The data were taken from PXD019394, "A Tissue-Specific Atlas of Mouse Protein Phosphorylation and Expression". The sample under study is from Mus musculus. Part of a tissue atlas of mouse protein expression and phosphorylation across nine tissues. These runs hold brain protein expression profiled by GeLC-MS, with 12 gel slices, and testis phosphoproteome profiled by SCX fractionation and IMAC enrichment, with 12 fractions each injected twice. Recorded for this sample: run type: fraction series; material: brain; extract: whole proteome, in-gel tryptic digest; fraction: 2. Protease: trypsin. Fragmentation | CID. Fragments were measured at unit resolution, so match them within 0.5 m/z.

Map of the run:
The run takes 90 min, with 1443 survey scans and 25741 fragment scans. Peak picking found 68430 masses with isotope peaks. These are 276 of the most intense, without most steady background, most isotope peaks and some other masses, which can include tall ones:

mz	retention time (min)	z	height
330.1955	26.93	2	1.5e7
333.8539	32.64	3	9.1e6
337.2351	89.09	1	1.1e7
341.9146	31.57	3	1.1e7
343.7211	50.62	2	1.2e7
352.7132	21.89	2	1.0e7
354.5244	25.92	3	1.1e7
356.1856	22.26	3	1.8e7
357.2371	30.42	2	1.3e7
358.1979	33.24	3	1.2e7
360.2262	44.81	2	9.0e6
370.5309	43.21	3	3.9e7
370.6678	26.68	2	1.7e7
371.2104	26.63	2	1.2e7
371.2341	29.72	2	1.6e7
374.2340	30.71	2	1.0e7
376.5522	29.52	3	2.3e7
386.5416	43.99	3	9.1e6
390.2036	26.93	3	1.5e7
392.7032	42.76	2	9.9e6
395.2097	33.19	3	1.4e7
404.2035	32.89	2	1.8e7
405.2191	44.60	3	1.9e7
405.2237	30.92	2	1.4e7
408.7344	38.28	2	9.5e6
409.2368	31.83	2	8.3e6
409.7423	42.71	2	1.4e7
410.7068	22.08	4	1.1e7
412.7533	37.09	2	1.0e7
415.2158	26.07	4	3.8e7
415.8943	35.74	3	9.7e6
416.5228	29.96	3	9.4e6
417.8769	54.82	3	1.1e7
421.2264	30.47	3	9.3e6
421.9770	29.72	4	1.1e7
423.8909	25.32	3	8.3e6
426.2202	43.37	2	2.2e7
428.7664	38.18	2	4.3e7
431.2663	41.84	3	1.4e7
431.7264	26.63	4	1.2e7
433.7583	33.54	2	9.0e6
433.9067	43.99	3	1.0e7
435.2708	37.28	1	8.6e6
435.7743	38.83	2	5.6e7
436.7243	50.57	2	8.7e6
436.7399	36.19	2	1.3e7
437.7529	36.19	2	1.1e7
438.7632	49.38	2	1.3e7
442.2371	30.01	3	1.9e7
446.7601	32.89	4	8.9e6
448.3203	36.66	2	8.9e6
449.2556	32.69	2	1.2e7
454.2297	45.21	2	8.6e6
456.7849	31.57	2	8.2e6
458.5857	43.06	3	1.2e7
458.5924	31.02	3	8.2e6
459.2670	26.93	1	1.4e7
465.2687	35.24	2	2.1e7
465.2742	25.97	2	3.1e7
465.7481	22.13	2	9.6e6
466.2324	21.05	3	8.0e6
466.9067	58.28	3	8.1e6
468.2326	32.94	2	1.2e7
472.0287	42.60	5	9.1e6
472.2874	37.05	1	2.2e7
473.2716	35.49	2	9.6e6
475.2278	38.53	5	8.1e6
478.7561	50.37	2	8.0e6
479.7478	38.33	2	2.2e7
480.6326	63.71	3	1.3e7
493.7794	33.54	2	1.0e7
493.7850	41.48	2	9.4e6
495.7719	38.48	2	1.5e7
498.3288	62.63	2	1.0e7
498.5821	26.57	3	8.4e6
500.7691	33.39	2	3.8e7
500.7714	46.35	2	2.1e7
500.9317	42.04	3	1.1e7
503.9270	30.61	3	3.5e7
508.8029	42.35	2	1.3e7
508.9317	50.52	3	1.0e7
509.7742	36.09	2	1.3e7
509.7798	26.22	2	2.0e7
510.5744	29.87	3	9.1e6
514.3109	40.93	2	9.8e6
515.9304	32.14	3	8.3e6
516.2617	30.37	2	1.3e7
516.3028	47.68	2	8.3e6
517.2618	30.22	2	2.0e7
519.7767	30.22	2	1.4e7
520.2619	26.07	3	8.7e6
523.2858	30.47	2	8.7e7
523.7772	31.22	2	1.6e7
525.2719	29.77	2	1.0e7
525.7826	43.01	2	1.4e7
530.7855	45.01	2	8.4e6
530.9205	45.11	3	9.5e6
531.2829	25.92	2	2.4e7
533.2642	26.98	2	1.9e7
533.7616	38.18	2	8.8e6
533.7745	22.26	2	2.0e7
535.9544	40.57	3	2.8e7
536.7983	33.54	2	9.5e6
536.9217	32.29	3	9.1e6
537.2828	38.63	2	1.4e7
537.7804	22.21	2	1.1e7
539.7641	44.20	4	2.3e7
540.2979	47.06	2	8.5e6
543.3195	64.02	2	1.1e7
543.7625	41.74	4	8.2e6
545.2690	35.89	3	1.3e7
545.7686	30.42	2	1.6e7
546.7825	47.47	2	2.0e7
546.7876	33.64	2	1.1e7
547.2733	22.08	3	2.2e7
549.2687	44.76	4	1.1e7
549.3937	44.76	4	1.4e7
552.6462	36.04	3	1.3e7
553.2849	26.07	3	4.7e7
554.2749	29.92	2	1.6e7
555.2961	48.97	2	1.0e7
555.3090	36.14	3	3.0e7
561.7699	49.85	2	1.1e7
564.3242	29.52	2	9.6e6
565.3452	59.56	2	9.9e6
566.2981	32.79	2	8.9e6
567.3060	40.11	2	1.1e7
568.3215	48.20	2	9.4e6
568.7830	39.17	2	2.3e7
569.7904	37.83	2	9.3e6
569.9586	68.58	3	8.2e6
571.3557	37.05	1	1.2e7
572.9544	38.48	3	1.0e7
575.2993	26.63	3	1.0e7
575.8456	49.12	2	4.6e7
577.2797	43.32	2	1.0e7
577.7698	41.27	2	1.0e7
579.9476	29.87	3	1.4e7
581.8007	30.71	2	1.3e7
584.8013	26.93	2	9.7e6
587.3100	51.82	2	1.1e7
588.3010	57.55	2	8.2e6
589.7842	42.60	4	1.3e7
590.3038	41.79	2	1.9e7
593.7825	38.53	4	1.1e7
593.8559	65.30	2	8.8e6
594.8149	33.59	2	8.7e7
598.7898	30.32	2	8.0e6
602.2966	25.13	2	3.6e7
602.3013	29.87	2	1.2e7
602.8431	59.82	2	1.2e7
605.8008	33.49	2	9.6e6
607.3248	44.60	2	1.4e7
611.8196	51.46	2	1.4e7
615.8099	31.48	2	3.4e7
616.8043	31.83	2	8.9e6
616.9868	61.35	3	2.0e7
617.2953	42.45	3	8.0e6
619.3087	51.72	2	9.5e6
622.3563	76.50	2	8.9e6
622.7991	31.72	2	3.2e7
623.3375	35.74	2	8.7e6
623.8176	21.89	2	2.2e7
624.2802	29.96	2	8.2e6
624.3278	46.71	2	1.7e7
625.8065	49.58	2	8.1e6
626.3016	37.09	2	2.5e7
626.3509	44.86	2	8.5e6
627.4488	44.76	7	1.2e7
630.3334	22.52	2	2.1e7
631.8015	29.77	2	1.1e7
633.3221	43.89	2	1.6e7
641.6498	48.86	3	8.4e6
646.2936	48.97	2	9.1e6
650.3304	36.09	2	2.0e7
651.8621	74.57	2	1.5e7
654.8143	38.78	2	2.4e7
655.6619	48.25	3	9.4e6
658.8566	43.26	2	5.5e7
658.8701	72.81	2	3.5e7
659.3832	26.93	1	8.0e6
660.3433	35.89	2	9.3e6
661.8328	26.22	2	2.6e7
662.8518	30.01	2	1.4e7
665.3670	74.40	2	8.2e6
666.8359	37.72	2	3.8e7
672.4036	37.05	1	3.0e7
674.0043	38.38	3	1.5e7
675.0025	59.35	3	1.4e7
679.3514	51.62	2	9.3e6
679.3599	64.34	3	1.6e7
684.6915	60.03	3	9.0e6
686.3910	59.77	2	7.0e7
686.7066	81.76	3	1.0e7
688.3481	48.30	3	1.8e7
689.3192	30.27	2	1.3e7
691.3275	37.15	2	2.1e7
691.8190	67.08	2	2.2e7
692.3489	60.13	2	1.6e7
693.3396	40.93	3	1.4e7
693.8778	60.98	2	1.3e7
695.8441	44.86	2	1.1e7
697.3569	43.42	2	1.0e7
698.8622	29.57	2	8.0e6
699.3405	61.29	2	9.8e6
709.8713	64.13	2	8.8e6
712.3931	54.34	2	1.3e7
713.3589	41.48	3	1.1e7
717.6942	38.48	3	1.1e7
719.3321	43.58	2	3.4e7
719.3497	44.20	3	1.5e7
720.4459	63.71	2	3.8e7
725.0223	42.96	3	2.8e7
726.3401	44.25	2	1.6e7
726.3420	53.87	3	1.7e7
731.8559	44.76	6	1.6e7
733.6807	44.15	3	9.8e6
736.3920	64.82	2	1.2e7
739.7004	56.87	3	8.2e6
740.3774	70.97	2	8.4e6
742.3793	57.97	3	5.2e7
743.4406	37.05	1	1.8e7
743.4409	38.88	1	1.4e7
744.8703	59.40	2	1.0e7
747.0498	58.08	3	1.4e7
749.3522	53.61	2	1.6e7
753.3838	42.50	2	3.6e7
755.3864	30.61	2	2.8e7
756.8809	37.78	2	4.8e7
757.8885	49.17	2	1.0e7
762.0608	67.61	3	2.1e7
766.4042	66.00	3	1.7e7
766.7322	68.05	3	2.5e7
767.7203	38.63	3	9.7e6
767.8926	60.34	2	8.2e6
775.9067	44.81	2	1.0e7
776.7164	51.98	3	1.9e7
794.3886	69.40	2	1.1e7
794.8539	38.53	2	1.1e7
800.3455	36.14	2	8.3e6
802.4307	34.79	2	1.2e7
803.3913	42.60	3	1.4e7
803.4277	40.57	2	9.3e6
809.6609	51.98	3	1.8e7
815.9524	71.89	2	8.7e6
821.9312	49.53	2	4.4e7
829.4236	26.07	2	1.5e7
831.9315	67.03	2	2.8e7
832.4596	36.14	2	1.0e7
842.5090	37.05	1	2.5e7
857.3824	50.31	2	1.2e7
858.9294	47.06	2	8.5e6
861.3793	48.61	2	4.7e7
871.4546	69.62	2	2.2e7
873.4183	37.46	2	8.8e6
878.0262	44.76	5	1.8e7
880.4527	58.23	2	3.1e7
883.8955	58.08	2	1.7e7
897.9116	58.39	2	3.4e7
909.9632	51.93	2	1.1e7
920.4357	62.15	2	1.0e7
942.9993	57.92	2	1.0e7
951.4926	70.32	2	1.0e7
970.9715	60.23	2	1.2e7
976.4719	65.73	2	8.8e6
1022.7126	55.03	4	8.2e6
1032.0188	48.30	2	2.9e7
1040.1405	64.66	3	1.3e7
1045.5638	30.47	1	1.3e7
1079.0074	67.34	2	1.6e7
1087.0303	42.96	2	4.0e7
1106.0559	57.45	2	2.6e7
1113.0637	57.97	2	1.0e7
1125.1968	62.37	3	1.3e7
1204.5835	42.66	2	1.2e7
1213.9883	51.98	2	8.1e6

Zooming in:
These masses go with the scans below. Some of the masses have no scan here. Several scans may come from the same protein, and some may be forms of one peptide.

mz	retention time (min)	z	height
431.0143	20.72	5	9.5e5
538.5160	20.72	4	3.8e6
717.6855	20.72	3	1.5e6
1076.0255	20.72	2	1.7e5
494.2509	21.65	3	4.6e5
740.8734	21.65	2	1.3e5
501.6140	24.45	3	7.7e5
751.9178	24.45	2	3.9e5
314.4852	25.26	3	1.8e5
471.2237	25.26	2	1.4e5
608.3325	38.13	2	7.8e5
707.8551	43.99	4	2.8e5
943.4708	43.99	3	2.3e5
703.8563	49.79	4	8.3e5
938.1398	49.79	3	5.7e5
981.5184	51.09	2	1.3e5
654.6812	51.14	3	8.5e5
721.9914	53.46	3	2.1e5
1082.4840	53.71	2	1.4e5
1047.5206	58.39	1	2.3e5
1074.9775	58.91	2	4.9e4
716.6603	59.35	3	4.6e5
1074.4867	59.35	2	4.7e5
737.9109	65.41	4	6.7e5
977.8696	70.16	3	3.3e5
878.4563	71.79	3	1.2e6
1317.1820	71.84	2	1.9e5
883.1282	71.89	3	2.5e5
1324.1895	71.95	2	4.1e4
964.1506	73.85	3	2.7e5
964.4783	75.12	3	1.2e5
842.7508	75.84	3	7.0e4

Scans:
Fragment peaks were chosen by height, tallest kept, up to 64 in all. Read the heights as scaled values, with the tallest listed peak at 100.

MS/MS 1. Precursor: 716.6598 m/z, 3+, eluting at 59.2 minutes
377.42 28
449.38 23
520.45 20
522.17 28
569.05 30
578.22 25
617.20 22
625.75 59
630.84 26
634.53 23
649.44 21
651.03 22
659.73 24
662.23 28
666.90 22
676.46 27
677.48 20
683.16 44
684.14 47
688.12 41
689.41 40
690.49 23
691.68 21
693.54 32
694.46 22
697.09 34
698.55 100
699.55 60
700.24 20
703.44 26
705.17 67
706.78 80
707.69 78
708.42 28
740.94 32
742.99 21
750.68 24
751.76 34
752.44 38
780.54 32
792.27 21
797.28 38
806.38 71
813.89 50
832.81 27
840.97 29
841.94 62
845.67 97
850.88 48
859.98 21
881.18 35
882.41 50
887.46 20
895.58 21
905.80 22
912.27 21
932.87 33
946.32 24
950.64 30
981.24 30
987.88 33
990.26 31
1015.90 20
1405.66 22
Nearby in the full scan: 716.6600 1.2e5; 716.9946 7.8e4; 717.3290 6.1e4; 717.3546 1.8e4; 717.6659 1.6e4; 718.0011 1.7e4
Explained peaks:
522.17 y5
651.03 y6
752.44 y7
750.68 y14^2
850.88 y16^2
578.22 b11^2
698.55 b13^2
813.89 b15^2
634.53 y12^2 or b12^2
881.18 y8 or b8
Top hit: GLDYAEMTATTLETESSNSK - high, 90%

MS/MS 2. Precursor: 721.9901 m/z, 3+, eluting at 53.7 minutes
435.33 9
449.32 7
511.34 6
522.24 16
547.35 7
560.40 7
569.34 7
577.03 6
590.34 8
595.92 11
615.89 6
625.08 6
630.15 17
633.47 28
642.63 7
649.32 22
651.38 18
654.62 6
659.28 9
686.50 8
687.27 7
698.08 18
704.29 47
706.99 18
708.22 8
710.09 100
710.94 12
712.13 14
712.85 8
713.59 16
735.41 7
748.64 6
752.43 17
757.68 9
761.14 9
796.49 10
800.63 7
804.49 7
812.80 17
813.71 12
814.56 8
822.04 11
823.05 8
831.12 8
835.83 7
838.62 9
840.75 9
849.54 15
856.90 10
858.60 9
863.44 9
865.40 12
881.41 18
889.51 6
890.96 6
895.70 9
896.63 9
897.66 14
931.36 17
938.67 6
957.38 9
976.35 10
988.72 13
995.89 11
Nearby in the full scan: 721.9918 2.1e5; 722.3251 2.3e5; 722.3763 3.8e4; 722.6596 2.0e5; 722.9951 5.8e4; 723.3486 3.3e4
Compared with scan 1, this peptide measures about 15.99 Da heavier. The peaks in common include that scan's y5, y6 and y7. Moved by the same mass, divided by the ion's charge: that scan's b13^2 to 706.99, b15^2 to 822.04, y16^2 to 858.60.
Explained peaks:
435.33 y4
522.24 y5
651.38 y6
752.43 y7
881.41 y8
858.60 y16^2
449.32 b4
649.32 b6
796.49 b7
706.99 b13^2
757.68 b14^2
822.04 b15^2
865.40 b16^2
735.41 y7-17
863.44 y8-18
698.08 b13-18^2
Top hit: GLDYAEM(+15.99)TATTLETESSNSK - very high, 99%

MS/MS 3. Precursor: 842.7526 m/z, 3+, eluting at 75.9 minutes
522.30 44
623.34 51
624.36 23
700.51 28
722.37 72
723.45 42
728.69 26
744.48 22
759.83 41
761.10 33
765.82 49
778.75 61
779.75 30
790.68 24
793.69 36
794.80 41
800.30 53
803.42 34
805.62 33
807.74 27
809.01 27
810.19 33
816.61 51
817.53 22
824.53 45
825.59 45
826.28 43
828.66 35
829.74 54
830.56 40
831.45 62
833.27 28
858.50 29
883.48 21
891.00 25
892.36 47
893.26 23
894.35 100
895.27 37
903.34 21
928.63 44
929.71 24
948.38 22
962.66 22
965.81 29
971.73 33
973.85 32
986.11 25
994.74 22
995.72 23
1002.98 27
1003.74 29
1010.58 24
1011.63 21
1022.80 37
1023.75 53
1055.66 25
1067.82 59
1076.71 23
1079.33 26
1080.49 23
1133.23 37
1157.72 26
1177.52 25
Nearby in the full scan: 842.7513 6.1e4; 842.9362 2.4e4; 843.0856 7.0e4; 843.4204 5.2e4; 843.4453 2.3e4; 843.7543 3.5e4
Explained peaks:
522.30 y4
623.34 y5
722.37 y6
793.69 y7
1023.75 y9
800.30 y15^2
700.51 b6
928.63 b8
1157.72 b10
903.34 b17^2
1002.98 b19^2
1133.23 b21^2
858.50 b16-18^2
894.35 y8 or b17-18^2
1076.71 b20^2 or y10-18
624.36 y5+i
723.45 y6+i
929.71 b8+i
Top hit: TELENIEVTQGMSAETAVTFLSR - high, 90%

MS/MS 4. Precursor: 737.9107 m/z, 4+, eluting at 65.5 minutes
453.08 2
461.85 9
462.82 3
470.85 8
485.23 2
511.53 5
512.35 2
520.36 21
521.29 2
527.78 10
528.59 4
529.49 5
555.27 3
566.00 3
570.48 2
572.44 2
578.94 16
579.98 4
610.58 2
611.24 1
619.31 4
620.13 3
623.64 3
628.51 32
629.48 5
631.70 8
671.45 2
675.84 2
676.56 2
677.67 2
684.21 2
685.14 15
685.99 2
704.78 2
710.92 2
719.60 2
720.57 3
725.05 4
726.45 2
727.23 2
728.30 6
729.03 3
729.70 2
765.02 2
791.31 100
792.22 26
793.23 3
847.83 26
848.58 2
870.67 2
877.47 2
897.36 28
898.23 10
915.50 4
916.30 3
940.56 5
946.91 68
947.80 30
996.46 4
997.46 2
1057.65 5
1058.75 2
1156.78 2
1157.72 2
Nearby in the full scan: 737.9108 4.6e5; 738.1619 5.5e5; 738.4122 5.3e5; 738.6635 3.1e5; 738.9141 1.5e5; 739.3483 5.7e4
Explained peaks:
791.31 y15^2
527.78 y15^3
847.83 y16^2
897.36 y17^2
946.91 y18^2
631.70 y18^3
572.44 b5
1057.65 b10
578.94 b11^2
628.51 b12^2
685.14 b13^2
555.27 b5-17
1058.75 b10+i
Top hit: QEINSPTSTVVVIPSIPHPSLNHGLLAK - high, 90%

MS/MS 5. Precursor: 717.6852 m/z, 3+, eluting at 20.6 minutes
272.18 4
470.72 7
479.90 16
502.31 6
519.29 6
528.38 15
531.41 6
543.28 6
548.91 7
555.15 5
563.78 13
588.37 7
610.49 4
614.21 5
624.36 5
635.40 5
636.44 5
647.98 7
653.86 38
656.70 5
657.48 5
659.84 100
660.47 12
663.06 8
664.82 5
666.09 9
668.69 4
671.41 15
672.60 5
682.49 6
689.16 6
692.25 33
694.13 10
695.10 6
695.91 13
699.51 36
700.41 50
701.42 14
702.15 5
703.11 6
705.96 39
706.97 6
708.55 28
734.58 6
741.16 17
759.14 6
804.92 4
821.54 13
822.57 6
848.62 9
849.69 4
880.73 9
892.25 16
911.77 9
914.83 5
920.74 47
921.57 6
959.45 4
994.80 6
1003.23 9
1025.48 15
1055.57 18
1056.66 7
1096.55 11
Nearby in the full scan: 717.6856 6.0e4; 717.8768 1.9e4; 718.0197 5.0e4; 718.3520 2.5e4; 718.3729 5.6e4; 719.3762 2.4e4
Explained peaks:
635.40 y7
734.58 y8
821.54 y9
479.90 y10^2
1055.57 y11
528.38 y11^2
692.25 y14^2
741.16 y15^2
804.92 y16^2
848.62 y17^2
892.25 y18^2
920.74 y19^2
659.84 y20^3
543.28 b6
272.18 b6^2
671.41 b7
1025.48 b10
1096.55 b11
548.91 b11^2
666.09 b13^2
759.14 b15^2
880.73 b18^2
959.45 b20^2
1003.23 b21^2
700.41 b14-18^2
563.78 y12^2 or b17^3
672.60 b7+i
822.57 y9+i
1056.66 y11+i
Top hit: SSHGSSKPQEAPHSVTAASASK - very high, 99%

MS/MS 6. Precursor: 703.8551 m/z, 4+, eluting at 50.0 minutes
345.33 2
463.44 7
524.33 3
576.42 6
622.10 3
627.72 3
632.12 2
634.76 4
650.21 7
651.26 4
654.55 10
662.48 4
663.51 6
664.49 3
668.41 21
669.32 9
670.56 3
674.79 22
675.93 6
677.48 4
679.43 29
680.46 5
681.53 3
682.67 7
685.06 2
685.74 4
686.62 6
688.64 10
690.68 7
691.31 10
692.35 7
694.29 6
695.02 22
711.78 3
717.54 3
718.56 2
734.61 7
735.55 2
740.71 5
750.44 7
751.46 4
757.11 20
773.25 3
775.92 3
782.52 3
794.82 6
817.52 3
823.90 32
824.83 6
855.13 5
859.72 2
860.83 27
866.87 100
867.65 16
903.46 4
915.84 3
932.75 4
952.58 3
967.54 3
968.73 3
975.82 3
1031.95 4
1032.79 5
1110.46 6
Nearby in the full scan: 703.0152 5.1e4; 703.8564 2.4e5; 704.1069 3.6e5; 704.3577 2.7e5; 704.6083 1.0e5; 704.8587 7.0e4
Explained peaks:
463.44 y4
576.42 y5
750.44 y7
757.11 y21^3
823.90 y23^3
866.87 y24^3
345.33 b3
688.64 b19^3
751.46 y7+i
Top hit: SQESLTEHPSEMLKPAPSISSISQTK - very high, 99%

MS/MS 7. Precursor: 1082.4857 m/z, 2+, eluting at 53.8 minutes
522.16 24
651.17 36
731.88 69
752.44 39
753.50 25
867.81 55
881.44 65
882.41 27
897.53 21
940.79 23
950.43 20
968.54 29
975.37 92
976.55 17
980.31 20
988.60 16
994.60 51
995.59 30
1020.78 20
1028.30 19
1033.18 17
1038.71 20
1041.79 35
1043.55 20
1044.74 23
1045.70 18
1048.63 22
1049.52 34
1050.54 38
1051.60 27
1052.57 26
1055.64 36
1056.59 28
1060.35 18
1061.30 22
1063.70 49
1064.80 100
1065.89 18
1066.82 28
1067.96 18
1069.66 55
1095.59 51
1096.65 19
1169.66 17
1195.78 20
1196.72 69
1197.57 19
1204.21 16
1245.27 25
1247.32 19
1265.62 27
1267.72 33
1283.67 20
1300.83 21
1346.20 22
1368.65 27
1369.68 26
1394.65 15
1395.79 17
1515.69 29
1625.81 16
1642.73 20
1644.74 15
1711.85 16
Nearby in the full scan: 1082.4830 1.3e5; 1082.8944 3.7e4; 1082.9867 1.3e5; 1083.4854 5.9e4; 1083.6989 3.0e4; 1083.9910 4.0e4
Explained peaks:
752.44 y7
881.44 y8
994.60 y9
1095.59 y10
1196.72 y11
1267.72 y12
1368.65 y13
1515.69 y14
1644.74 y15
897.53 b8
968.54 b9
1069.66 b10
1283.67 b12
1642.73 b15
950.43 b9-18
1265.62 b12-18
1394.65 b13-18
1711.85 b16-18
882.41 y8+i
995.59 y9+i
1096.65 y10+i
1197.57 y11+i
1369.68 y13+i
Top hit: GLDYAEM(+15.99)TATTLETESSNSK - very high, 99%

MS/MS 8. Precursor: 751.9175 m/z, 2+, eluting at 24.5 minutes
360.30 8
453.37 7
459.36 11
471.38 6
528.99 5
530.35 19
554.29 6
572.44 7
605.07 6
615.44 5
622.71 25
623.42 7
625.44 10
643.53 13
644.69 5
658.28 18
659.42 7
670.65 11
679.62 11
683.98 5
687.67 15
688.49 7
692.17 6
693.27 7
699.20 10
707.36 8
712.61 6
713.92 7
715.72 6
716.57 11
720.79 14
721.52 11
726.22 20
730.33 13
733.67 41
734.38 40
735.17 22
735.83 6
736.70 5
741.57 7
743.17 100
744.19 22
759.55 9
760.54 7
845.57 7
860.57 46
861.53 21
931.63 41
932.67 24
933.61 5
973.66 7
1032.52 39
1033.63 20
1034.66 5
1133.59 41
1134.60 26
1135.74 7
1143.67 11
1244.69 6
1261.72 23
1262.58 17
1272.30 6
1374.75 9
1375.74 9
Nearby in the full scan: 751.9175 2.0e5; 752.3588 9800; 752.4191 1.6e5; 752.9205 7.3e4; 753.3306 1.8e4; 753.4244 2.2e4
Explained peaks:
360.30 y3
459.36 y4
530.35 y5
658.28 y6
759.55 y7
860.57 y8
931.63 y9
1032.52 y10
1133.59 y11
1261.72 y12
1374.75 y13
471.38 b4
572.44 b5
643.53 b6
845.57 b8
973.66 b9
1143.67 b11
741.57 y7-18
1244.69 y12-17
453.37 b4-18
554.29 b5-18
625.44 b6-18
615.44 a6
716.57 a7
743.17 prec-18^2
644.69 b6+i
659.42 y6+i
861.53 y8+i
932.67 y9+i
1033.63 y10+i
1134.60 y11+i
1262.58 y12+i
1375.74 y13+i
Top hit: KIQTTATTQAVQGR - very high, 99%

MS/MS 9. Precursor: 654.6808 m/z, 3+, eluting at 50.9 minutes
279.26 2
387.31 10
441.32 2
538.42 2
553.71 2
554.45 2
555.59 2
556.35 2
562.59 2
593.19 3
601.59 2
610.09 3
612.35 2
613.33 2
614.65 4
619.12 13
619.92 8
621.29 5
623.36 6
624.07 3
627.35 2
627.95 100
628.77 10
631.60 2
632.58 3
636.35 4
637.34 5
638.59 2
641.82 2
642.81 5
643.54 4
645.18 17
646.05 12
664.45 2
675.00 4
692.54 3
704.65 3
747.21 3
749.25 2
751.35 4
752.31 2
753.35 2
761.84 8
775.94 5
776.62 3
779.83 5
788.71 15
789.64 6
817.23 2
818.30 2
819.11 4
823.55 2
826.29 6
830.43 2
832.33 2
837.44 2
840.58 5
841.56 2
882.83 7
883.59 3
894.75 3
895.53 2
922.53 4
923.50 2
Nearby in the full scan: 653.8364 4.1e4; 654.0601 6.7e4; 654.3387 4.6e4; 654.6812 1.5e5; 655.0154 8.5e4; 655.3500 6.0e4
Explained peaks:
387.31 y3
840.58 y7
704.65 y13^2
751.35 b7
922.53 b9
788.71 b15^2
752.31 b7+i
841.56 y7+i
923.50 b9+i
Top hit: TPLENVPGNLSPIKDPDR - very high, 99%

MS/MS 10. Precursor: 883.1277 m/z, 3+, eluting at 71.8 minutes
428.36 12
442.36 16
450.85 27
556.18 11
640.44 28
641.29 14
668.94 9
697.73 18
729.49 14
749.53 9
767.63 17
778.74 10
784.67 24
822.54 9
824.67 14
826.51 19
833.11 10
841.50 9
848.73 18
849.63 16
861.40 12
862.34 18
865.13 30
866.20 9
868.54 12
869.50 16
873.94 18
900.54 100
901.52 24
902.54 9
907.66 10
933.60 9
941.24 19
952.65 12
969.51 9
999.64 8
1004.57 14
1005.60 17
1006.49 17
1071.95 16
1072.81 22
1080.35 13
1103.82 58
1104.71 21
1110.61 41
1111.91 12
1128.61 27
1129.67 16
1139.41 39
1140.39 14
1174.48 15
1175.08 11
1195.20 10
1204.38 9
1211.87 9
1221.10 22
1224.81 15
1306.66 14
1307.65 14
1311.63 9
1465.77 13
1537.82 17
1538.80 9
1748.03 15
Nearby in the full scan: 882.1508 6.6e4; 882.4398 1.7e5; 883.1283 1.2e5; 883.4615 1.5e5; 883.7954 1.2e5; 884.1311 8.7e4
Explained peaks:
428.36 y4
640.44 y6
900.54 y8
450.85 y8^2
668.94 y12^2
697.73 y13^2
784.67 y14^2
941.24 y17^2
1005.60 y18^2
1103.82 y20^2
1139.41 y21^2
442.36 b5
767.63 b8
1311.63 b13
1537.82 b15
1748.03 b17
1004.57 b19^2
749.53 b8-18
933.60 b10-18
1110.61 y10 or b21^2
641.29 y6+i
901.52 y8+i
1538.80 b15+i
Top hit: SLVAAPVEIAEC(+71.04)GPEPIPYPDPALK - high, 90%

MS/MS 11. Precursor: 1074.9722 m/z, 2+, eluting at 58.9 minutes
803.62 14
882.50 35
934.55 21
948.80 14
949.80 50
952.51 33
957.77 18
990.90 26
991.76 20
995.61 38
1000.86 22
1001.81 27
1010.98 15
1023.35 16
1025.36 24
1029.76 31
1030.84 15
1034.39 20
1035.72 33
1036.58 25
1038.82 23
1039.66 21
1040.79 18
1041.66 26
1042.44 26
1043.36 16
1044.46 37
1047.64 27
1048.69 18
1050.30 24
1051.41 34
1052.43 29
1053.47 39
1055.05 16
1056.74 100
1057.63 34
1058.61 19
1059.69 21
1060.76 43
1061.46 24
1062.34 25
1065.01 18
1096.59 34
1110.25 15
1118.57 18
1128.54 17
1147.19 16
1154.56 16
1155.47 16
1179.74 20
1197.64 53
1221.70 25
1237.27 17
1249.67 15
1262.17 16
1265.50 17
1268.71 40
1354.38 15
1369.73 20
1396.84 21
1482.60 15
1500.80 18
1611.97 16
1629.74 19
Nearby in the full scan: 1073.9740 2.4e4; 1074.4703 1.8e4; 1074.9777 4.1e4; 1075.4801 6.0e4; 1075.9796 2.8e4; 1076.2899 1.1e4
Explained peaks:
882.50 y8
995.61 y9
1096.59 y10
1197.64 y11
1268.71 y12
1369.73 y13
1500.80 y14
1629.74 y15
952.51 b9
1053.47 b10
1154.56 b11
1396.84 b13
934.55 b9-18
1249.67 b12-18
Top hit: GLDYAEMTATTLETESSN(+0.98)SK - moderate, 75%; or something unlisted - very low, 25%

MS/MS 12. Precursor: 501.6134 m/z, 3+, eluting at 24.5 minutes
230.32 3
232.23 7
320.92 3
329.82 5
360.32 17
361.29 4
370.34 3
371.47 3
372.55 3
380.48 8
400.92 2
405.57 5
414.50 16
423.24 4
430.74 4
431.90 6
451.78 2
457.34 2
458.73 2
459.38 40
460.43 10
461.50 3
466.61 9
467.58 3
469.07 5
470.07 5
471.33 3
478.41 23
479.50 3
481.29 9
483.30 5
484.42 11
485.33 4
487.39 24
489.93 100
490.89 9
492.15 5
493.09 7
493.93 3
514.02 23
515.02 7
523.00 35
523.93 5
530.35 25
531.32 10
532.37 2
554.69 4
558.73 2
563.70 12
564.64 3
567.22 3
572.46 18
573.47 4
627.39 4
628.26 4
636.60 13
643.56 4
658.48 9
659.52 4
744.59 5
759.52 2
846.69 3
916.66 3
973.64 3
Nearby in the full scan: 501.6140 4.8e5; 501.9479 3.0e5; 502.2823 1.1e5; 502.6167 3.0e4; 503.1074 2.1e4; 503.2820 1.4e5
The same neutral mass as scan 8, at another charge and at about the same time. Shared peaks include that scan's b4, b6, b9, y3, y4, y5, y6 and y7.
Explained peaks:
232.23 y2
360.32 y3
459.38 y4
530.35 y5
658.48 y6
759.52 y7
380.48 y7^2
466.61 y9^2
370.34 b3
471.33 b4
643.56 b6
744.59 b7
973.64 b9
487.39 b9^2
523.00 b10^2
636.60 b12^2
414.50 b8-18^2
478.41 b9-18^2
514.02 b10-18^2
563.70 b11-18^2
572.46 b5 or b11^2
361.29 y3+i
460.43 y4+i
531.32 y5+i
659.52 y6+i
Top hit: KIQTTATTQAVQGR - very high, 99%

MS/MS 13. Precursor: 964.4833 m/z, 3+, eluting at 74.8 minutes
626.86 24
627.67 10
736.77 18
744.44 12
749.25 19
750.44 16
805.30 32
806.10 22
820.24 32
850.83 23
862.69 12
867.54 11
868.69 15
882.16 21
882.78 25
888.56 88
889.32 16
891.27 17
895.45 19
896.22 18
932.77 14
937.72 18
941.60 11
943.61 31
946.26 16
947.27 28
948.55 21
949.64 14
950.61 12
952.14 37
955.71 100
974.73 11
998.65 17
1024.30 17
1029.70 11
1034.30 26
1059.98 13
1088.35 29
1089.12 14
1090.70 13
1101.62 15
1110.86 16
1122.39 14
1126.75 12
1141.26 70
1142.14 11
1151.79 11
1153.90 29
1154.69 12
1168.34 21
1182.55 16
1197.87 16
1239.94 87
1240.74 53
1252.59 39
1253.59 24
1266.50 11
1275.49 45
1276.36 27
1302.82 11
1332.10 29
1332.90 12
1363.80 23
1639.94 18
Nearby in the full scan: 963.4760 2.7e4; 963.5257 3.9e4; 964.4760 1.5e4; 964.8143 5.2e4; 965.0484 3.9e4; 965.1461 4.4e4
Explained peaks:
867.54 y7
1252.59 y11
626.86 y11^2
998.65 y17^2
1034.30 y18^2
1090.70 y19^2
1141.26 y20^2
1197.87 y21^2
1302.82 y23^2
1639.94 b15
820.24 b15^2
1253.59 y11+i
Top hit: DN(+0.98)GPLITLADEKEELPNSSTPFLFDK - low, 50%; or DNGPLITLADEKEELPNSSTPFLFDK with an M+1 precursor - very low, 35%; or something unlisted - very low, 15%

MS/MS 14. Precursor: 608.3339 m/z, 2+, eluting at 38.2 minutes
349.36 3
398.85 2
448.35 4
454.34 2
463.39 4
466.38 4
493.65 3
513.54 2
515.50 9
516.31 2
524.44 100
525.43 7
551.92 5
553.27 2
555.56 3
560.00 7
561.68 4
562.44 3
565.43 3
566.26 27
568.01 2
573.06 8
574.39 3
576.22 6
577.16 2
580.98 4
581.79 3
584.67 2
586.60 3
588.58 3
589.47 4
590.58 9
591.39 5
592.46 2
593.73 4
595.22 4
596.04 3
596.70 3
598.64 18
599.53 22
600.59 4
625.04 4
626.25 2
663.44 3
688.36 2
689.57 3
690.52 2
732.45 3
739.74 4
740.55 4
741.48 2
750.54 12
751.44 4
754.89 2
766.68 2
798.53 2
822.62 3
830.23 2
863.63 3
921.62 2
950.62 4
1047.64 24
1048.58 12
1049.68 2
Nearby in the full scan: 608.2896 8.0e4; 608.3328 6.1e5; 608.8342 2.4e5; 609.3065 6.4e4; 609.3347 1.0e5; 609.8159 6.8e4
Explained peaks:
463.39 y4
663.44 y6
750.54 y7
863.63 y8
1047.64 y10
524.44 y10^2
466.38 b5
732.45 y7-18
515.50 y10-18^2
448.35 b5-18
822.62 b9-18
599.53 prec-18^2
751.44 y7+i
1048.58 y10+i
Top hit: PAPSISSISQTK - very high, 99%

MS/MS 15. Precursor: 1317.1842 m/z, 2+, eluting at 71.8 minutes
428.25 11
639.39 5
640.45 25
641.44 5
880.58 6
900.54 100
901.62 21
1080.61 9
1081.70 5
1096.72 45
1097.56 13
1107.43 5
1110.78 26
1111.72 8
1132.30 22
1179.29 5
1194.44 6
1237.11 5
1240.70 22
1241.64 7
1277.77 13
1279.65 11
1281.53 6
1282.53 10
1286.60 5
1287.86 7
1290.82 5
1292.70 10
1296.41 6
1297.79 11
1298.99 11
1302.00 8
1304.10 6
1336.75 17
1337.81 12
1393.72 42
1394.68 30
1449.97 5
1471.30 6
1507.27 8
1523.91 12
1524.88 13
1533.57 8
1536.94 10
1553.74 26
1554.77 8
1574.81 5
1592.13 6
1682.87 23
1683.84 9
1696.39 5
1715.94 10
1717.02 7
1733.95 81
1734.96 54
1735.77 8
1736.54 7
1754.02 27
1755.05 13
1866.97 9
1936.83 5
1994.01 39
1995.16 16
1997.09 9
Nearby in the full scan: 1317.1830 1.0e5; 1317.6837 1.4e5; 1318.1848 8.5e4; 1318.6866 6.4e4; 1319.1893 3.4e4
Compared with scan 10, the neutral mass is about 14.01 Da lighter. Recurring here: that scan's y4, y6 and y8. Moved by the same mass, divided by the ion's charge: that scan's b13 to 1297.79, b15 to 1523.91, b17 to 1733.95, y20^2 to 1096.72, y21^2 to 1132.30.
Explained peaks:
428.25 y4
640.45 y6
900.54 y8
1110.78 y10
1336.75 y12
1393.72 y13
1553.74 y14
1682.87 y15
1754.02 y16
1866.97 y17
1096.72 y20^2
1132.30 y21^2
880.58 b9
1080.61 b11
1240.70 b12
1297.79 b13
1523.91 b15
1733.95 b17
1994.01 b19
1536.94 y14-17
1279.65 b13-18
1715.94 b17-18
641.44 y6+i
901.62 y8+i
1081.70 b11+i
1111.72 y10+i
1241.64 b12+i
1337.81 y12+i
1524.88 b15+i
1554.77 y14+i
1683.84 y15+i
1717.02 b17-18+i
1734.96 b17+i
1755.05 y16+i
1995.16 b19+i
Top hit: SLVAAPVEIAEC(+57.02)GPEPIPYPDPALK - very high, 99%

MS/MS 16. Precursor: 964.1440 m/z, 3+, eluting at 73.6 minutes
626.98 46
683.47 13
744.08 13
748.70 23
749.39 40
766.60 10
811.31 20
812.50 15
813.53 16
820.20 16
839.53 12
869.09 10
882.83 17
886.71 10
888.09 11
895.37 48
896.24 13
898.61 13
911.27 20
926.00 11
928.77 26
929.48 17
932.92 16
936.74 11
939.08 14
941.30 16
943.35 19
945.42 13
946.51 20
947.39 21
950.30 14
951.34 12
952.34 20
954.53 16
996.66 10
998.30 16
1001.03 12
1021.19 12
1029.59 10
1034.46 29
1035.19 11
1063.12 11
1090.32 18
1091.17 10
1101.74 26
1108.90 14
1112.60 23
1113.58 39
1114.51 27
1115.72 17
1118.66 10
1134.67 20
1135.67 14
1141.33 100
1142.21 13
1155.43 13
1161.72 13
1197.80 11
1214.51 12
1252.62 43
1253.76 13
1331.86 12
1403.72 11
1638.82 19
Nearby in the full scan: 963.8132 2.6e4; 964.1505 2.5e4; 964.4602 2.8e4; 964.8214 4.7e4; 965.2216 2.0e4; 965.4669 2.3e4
Explained peaks:
766.60 y6
954.53 y8
1155.43 y10
1252.62 y11
626.98 y11^2
941.30 y16^2
1034.46 y18^2
1141.33 y20^2
1197.80 y21^2
888.09 y24^3
895.37 b9
1638.82 b15
820.20 b15^2
1063.12 b20^2
749.39 y6-17
683.47 y12^2 or a7
896.24 b9+i
1253.76 y11+i
Top hit: DNGPLITLADEKEELPNSSTPFLFDK - high, 90%

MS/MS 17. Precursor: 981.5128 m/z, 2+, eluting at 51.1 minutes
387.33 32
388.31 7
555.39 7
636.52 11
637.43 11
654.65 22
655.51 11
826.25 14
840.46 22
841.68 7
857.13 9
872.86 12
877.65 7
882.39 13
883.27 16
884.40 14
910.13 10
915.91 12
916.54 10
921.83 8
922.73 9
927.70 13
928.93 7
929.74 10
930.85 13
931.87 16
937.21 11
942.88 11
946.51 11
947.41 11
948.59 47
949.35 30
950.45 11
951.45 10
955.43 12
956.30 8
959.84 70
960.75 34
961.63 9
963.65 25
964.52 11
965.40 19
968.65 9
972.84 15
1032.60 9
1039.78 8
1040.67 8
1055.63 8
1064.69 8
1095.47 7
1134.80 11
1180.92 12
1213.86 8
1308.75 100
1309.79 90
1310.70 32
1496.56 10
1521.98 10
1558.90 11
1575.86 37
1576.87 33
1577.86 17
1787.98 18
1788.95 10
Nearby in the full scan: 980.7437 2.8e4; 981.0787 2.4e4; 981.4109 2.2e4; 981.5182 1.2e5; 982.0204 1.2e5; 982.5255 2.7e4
Explained peaks:
387.33 y3
840.46 y7
1040.67 y9
1308.75 y12
1521.98 y14
826.25 y15^2
555.39 b5
1575.86 b15
1787.98 b17
636.52 b6-18
637.43 b6-17
1558.90 b15-17
972.84 prec-18^2
388.31 y3+i
1309.79 y12+i
1576.87 b15+i
1788.95 b17+i
Top hit: TPLENVPGNLSPIKDPDR - high, 90%

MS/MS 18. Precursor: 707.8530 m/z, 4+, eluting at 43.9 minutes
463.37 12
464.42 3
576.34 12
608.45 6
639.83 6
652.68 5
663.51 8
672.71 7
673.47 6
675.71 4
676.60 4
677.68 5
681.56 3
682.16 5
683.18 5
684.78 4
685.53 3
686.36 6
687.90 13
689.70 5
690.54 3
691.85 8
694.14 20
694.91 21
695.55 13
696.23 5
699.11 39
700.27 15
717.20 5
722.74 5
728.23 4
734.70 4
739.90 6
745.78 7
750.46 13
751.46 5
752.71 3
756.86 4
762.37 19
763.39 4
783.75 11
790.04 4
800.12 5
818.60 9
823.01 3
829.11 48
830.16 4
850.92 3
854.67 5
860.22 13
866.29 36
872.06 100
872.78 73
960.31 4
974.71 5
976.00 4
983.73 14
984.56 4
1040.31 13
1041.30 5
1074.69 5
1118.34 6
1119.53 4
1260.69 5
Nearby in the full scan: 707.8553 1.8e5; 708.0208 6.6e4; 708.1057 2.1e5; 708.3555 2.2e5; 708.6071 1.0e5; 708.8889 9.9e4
Compared with scan 6, this peptide measures about 15.99 Da heavier. Recurring here: that scan's y4, y5 and y7. Moved by the same mass, divided by the ion's charge: that scan's b19^3 to 694.14, y21^3 to 762.37, y23^3 to 829.11, y24^3 to 872.06.
Explained peaks:
463.37 y4
576.34 y5
663.51 y6
750.46 y7
762.37 y21^3
829.11 y23^3
872.06 y24^3
983.73 b18^2
1040.31 b19^2
694.14 b19^3
818.60 b23^3
464.42 y4+i
751.46 y7+i
Top hit: SQESLTEHPSEM(+15.99)LKPAPSISSISQTK - very high, 99%

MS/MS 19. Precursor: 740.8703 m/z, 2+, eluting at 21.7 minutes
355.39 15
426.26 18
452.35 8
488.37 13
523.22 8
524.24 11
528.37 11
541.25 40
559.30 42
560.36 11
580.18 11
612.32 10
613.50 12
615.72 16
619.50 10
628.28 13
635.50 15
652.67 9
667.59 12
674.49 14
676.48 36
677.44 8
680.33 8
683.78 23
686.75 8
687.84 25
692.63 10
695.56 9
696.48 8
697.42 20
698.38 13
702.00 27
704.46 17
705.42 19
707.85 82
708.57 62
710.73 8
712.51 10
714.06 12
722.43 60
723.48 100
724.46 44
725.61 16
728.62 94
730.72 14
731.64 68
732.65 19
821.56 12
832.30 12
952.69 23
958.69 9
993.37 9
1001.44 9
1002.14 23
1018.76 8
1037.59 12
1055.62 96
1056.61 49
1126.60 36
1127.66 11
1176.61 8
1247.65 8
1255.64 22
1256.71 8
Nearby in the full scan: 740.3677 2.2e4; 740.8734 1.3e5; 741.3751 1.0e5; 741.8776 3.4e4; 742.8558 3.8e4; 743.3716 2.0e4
Compared with scan 5, the neutral mass is about 670.31 Da lighter. Shared peaks include that scan's y7, y9, y11, y11^2 and y14^2. Moved by the same mass: that scan's b10 to 355.39 (b3 here), b11 to 426.26 (b4 here).
Explained peaks:
635.50 y7
821.56 y9
958.69 y10
1055.62 y11
528.37 y11^2
1126.60 y12
1255.64 y13
692.63 y14^2
355.39 b3
426.26 b4
523.22 b5
1176.61 b12
1247.65 b13
1037.59 y11-18
1001.44 b10-17
731.64 prec-18^2
1056.61 y11+i
1127.66 y12+i
1256.71 y13+i
Top hit: PQEAPHSVTAASASK - high, 95%

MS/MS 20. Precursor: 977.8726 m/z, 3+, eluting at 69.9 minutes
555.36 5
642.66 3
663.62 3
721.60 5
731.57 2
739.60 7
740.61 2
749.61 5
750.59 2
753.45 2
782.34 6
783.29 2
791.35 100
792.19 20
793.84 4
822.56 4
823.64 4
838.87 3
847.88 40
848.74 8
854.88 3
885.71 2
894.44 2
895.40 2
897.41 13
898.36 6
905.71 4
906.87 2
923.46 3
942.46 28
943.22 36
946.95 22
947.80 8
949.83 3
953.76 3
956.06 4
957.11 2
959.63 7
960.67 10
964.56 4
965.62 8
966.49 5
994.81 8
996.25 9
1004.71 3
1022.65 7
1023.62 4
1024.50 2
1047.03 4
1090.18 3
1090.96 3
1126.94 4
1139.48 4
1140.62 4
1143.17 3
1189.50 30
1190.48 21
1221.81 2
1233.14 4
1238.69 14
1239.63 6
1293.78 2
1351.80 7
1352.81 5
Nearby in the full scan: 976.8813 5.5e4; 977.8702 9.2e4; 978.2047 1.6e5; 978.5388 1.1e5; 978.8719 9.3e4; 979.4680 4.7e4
Against scan 4, the neutral mass is about 17.02 Da lighter. Recurring here: that scan's y15^2, y16^2, y17^2 and y18^2. Shifted by that mass: that scan's b5 to 555.36.
Explained peaks:
791.35 y15^2
847.88 y16^2
897.41 y17^2
946.95 y18^2
996.25 y19^2
1189.50 y23^2
555.36 b5
753.45 b7
1238.69 b12
1351.80 b13
942.46 b18^2
1239.63 b12+i
1352.81 b13+i
Top hit: (-17.03)-QEINSPTSTVVVIPSIPHPSLNHGLLAK - high, 90%

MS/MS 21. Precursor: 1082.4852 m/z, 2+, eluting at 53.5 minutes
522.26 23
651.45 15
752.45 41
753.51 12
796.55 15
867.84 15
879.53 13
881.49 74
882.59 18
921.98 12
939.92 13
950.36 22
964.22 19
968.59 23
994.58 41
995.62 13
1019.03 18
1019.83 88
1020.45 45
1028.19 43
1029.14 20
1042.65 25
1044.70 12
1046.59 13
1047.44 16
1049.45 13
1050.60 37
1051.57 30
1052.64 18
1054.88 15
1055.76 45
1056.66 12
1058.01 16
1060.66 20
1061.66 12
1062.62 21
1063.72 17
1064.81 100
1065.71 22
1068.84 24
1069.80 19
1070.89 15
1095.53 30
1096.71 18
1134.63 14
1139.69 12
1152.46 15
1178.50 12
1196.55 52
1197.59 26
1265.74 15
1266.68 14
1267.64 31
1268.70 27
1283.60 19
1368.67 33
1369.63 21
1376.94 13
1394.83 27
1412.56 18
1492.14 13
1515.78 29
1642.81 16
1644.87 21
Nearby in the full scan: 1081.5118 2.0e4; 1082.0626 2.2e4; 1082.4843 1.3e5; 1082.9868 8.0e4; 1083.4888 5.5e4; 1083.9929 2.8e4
Same precursor as scan 7 and at about the same time. The peaks in common include scan 7's y8, y9, y10, y11, y12, y13, y14 and y15.
Explained peaks:
522.26 y5
651.45 y6
752.45 y7
881.49 y8
994.58 y9
1095.53 y10
1196.55 y11
1267.64 y12
1368.67 y13
1515.78 y14
1644.87 y15
939.92 y17^2
968.59 b9
1283.60 b12
1412.56 b13
1642.81 b15
950.36 b9-18
1152.46 b11-18
753.51 y7+i
882.59 y8+i
995.62 y9+i
1096.71 y10+i
1197.59 y11+i
1268.70 y12+i
1369.63 y13+i
Top hit: GLDYAEM(+15.99)TATTLETESSNSK - very high, 99%

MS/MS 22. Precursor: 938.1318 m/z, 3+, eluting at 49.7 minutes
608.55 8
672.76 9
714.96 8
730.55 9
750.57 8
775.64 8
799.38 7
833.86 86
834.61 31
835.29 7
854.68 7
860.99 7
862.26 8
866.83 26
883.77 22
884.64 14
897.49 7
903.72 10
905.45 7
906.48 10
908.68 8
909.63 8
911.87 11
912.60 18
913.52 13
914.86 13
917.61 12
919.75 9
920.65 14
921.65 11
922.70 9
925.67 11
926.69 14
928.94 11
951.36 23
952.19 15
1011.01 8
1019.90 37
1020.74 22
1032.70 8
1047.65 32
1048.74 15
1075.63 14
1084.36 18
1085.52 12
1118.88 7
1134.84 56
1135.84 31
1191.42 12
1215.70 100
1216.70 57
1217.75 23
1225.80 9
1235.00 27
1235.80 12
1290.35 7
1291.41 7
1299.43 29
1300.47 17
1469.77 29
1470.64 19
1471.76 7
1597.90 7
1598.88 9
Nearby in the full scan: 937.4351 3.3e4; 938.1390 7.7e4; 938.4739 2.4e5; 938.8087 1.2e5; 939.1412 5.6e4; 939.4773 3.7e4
Explained peaks:
750.57 y7
1047.65 y10
1215.70 y12
608.55 y12^2
672.76 y13^2
951.36 y18^2
1019.90 y19^2
1084.36 y20^2
1134.84 y21^2
1191.42 y22^2
1235.00 y23^2
1299.43 y24^2
866.83 y24^3
775.64 b7
912.60 b8
1469.77 b13
1597.90 b14
799.38 b14^2
883.77 b16^2
1290.35 y24-18^2
1225.80 b11 or y23-18^2
913.52 b8+i
1048.74 y10+i
1216.70 y12+i
1470.64 b13+i
Top hit: SQESLTEHPSEMLKPAPSISSISQTK - high, 90%

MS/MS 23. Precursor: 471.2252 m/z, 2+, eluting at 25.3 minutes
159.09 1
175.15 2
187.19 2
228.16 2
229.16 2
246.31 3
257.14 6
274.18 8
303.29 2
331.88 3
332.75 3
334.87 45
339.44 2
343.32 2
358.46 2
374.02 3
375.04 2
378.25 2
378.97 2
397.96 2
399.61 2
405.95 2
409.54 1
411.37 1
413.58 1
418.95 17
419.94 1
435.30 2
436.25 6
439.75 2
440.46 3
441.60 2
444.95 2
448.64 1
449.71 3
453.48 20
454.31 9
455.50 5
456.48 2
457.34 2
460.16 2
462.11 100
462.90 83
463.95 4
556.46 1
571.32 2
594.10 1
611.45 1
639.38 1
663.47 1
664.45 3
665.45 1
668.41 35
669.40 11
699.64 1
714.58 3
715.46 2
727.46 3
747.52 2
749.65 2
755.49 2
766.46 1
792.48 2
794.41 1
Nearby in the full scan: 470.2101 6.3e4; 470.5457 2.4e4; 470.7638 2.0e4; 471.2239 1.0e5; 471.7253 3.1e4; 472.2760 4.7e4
Explained peaks:
175.15 y1
303.29 y2
440.46 y3
571.32 y4
668.41 y5
334.87 y5^2
378.25 y6^2
274.18 b2
246.31 a2
462.11 prec-18^2
669.40 y5+i
Top hit: WSPMHQR - very high, 99%

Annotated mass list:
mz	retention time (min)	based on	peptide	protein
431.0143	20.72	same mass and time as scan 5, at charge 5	SSHGSSKPQEAPHSVTAASASK	Nbea
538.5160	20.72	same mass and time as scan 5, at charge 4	SSHGSSKPQEAPHSVTAASASK	Nbea
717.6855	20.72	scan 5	SSHGSSKPQEAPHSVTAASASK	Nbea
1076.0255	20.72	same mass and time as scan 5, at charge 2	SSHGSSKPQEAPHSVTAASASK	Nbea
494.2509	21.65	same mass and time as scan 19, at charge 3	PQEAPHSVTAASASK	Nbea
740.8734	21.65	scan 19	PQEAPHSVTAASASK	Nbea
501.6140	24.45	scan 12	KIQTTATTQAVQGR	Nbea
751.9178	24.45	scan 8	KIQTTATTQAVQGR	Nbea
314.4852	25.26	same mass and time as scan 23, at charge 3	WSPMHQR	Nbea
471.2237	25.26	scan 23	WSPMHQR	Nbea
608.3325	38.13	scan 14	PAPSISSISQTK	Nbea
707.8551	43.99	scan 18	SQESLTEHPSEM(+15.99)LKPAPSISSISQTK	Nbea
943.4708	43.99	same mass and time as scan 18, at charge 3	SQESLTEHPSEM(+15.99)LKPAPSISSISQTK	Nbea
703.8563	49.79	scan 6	SQESLTEHPSEMLKPAPSISSISQTK	Nbea
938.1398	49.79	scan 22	SQESLTEHPSEMLKPAPSISSISQTK	Nbea
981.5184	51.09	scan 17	TPLENVPGNLSPIKDPDR	Nbea
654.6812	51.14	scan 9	TPLENVPGNLSPIKDPDR	Nbea
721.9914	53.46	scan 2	GLDYAEM(+15.99)TATTLETESSNSK	Nbea
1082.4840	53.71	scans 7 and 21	GLDYAEM(+15.99)TATTLETESSNSK	Nbea
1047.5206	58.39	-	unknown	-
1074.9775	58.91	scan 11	GLDYAEMTATTLETESSN(+0.98)SK (uncertain)	Nbea, if the peptide is right
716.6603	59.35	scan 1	GLDYAEMTATTLETESSNSK	Nbea
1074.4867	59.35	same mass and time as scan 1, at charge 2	GLDYAEMTATTLETESSNSK	Nbea
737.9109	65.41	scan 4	QEINSPTSTVVVIPSIPHPSLNHGLLAK	Nbea
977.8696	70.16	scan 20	(-17.03)-QEINSPTSTVVVIPSIPHPSLNHGLLAK	Nbea
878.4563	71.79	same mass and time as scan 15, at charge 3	SLVAAPVEIAEC(+57.02)GPEPIPYPDPALK	Nbea
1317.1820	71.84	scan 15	SLVAAPVEIAEC(+57.02)GPEPIPYPDPALK	Nbea
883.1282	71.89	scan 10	SLVAAPVEIAEC(+71.04)GPEPIPYPDPALK	Nbea
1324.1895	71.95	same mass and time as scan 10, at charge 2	SLVAAPVEIAEC(+71.04)GPEPIPYPDPALK	Nbea
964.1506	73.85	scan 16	DNGPLITLADEKEELPNSSTPFLFDK	Nbea
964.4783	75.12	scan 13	DN(+0.98)GPLITLADEKEELPNSSTPFLFDK (modification uncertain)	Nbea
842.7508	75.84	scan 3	TELENIEVTQGMSAETAVTFLSR	Nbea

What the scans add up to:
- Scans 1, 2, 3, 4, 5, 6, 7, 8, 9, 10, 12, 13, 14, 15, 16, 17, 18, 19, 20, 21, 22 and 23: 12 peptides of Neurobeachin (Nbea, Q9EPN1). These scans cover residues 1115-1140, 1221-1240, 1269-1282, 1326-1332, 1405-1427, 1487-1526, 1592-1619, 1704-1729 and 1739-1763 of its 2936 residues. Scan 11 may belong here too.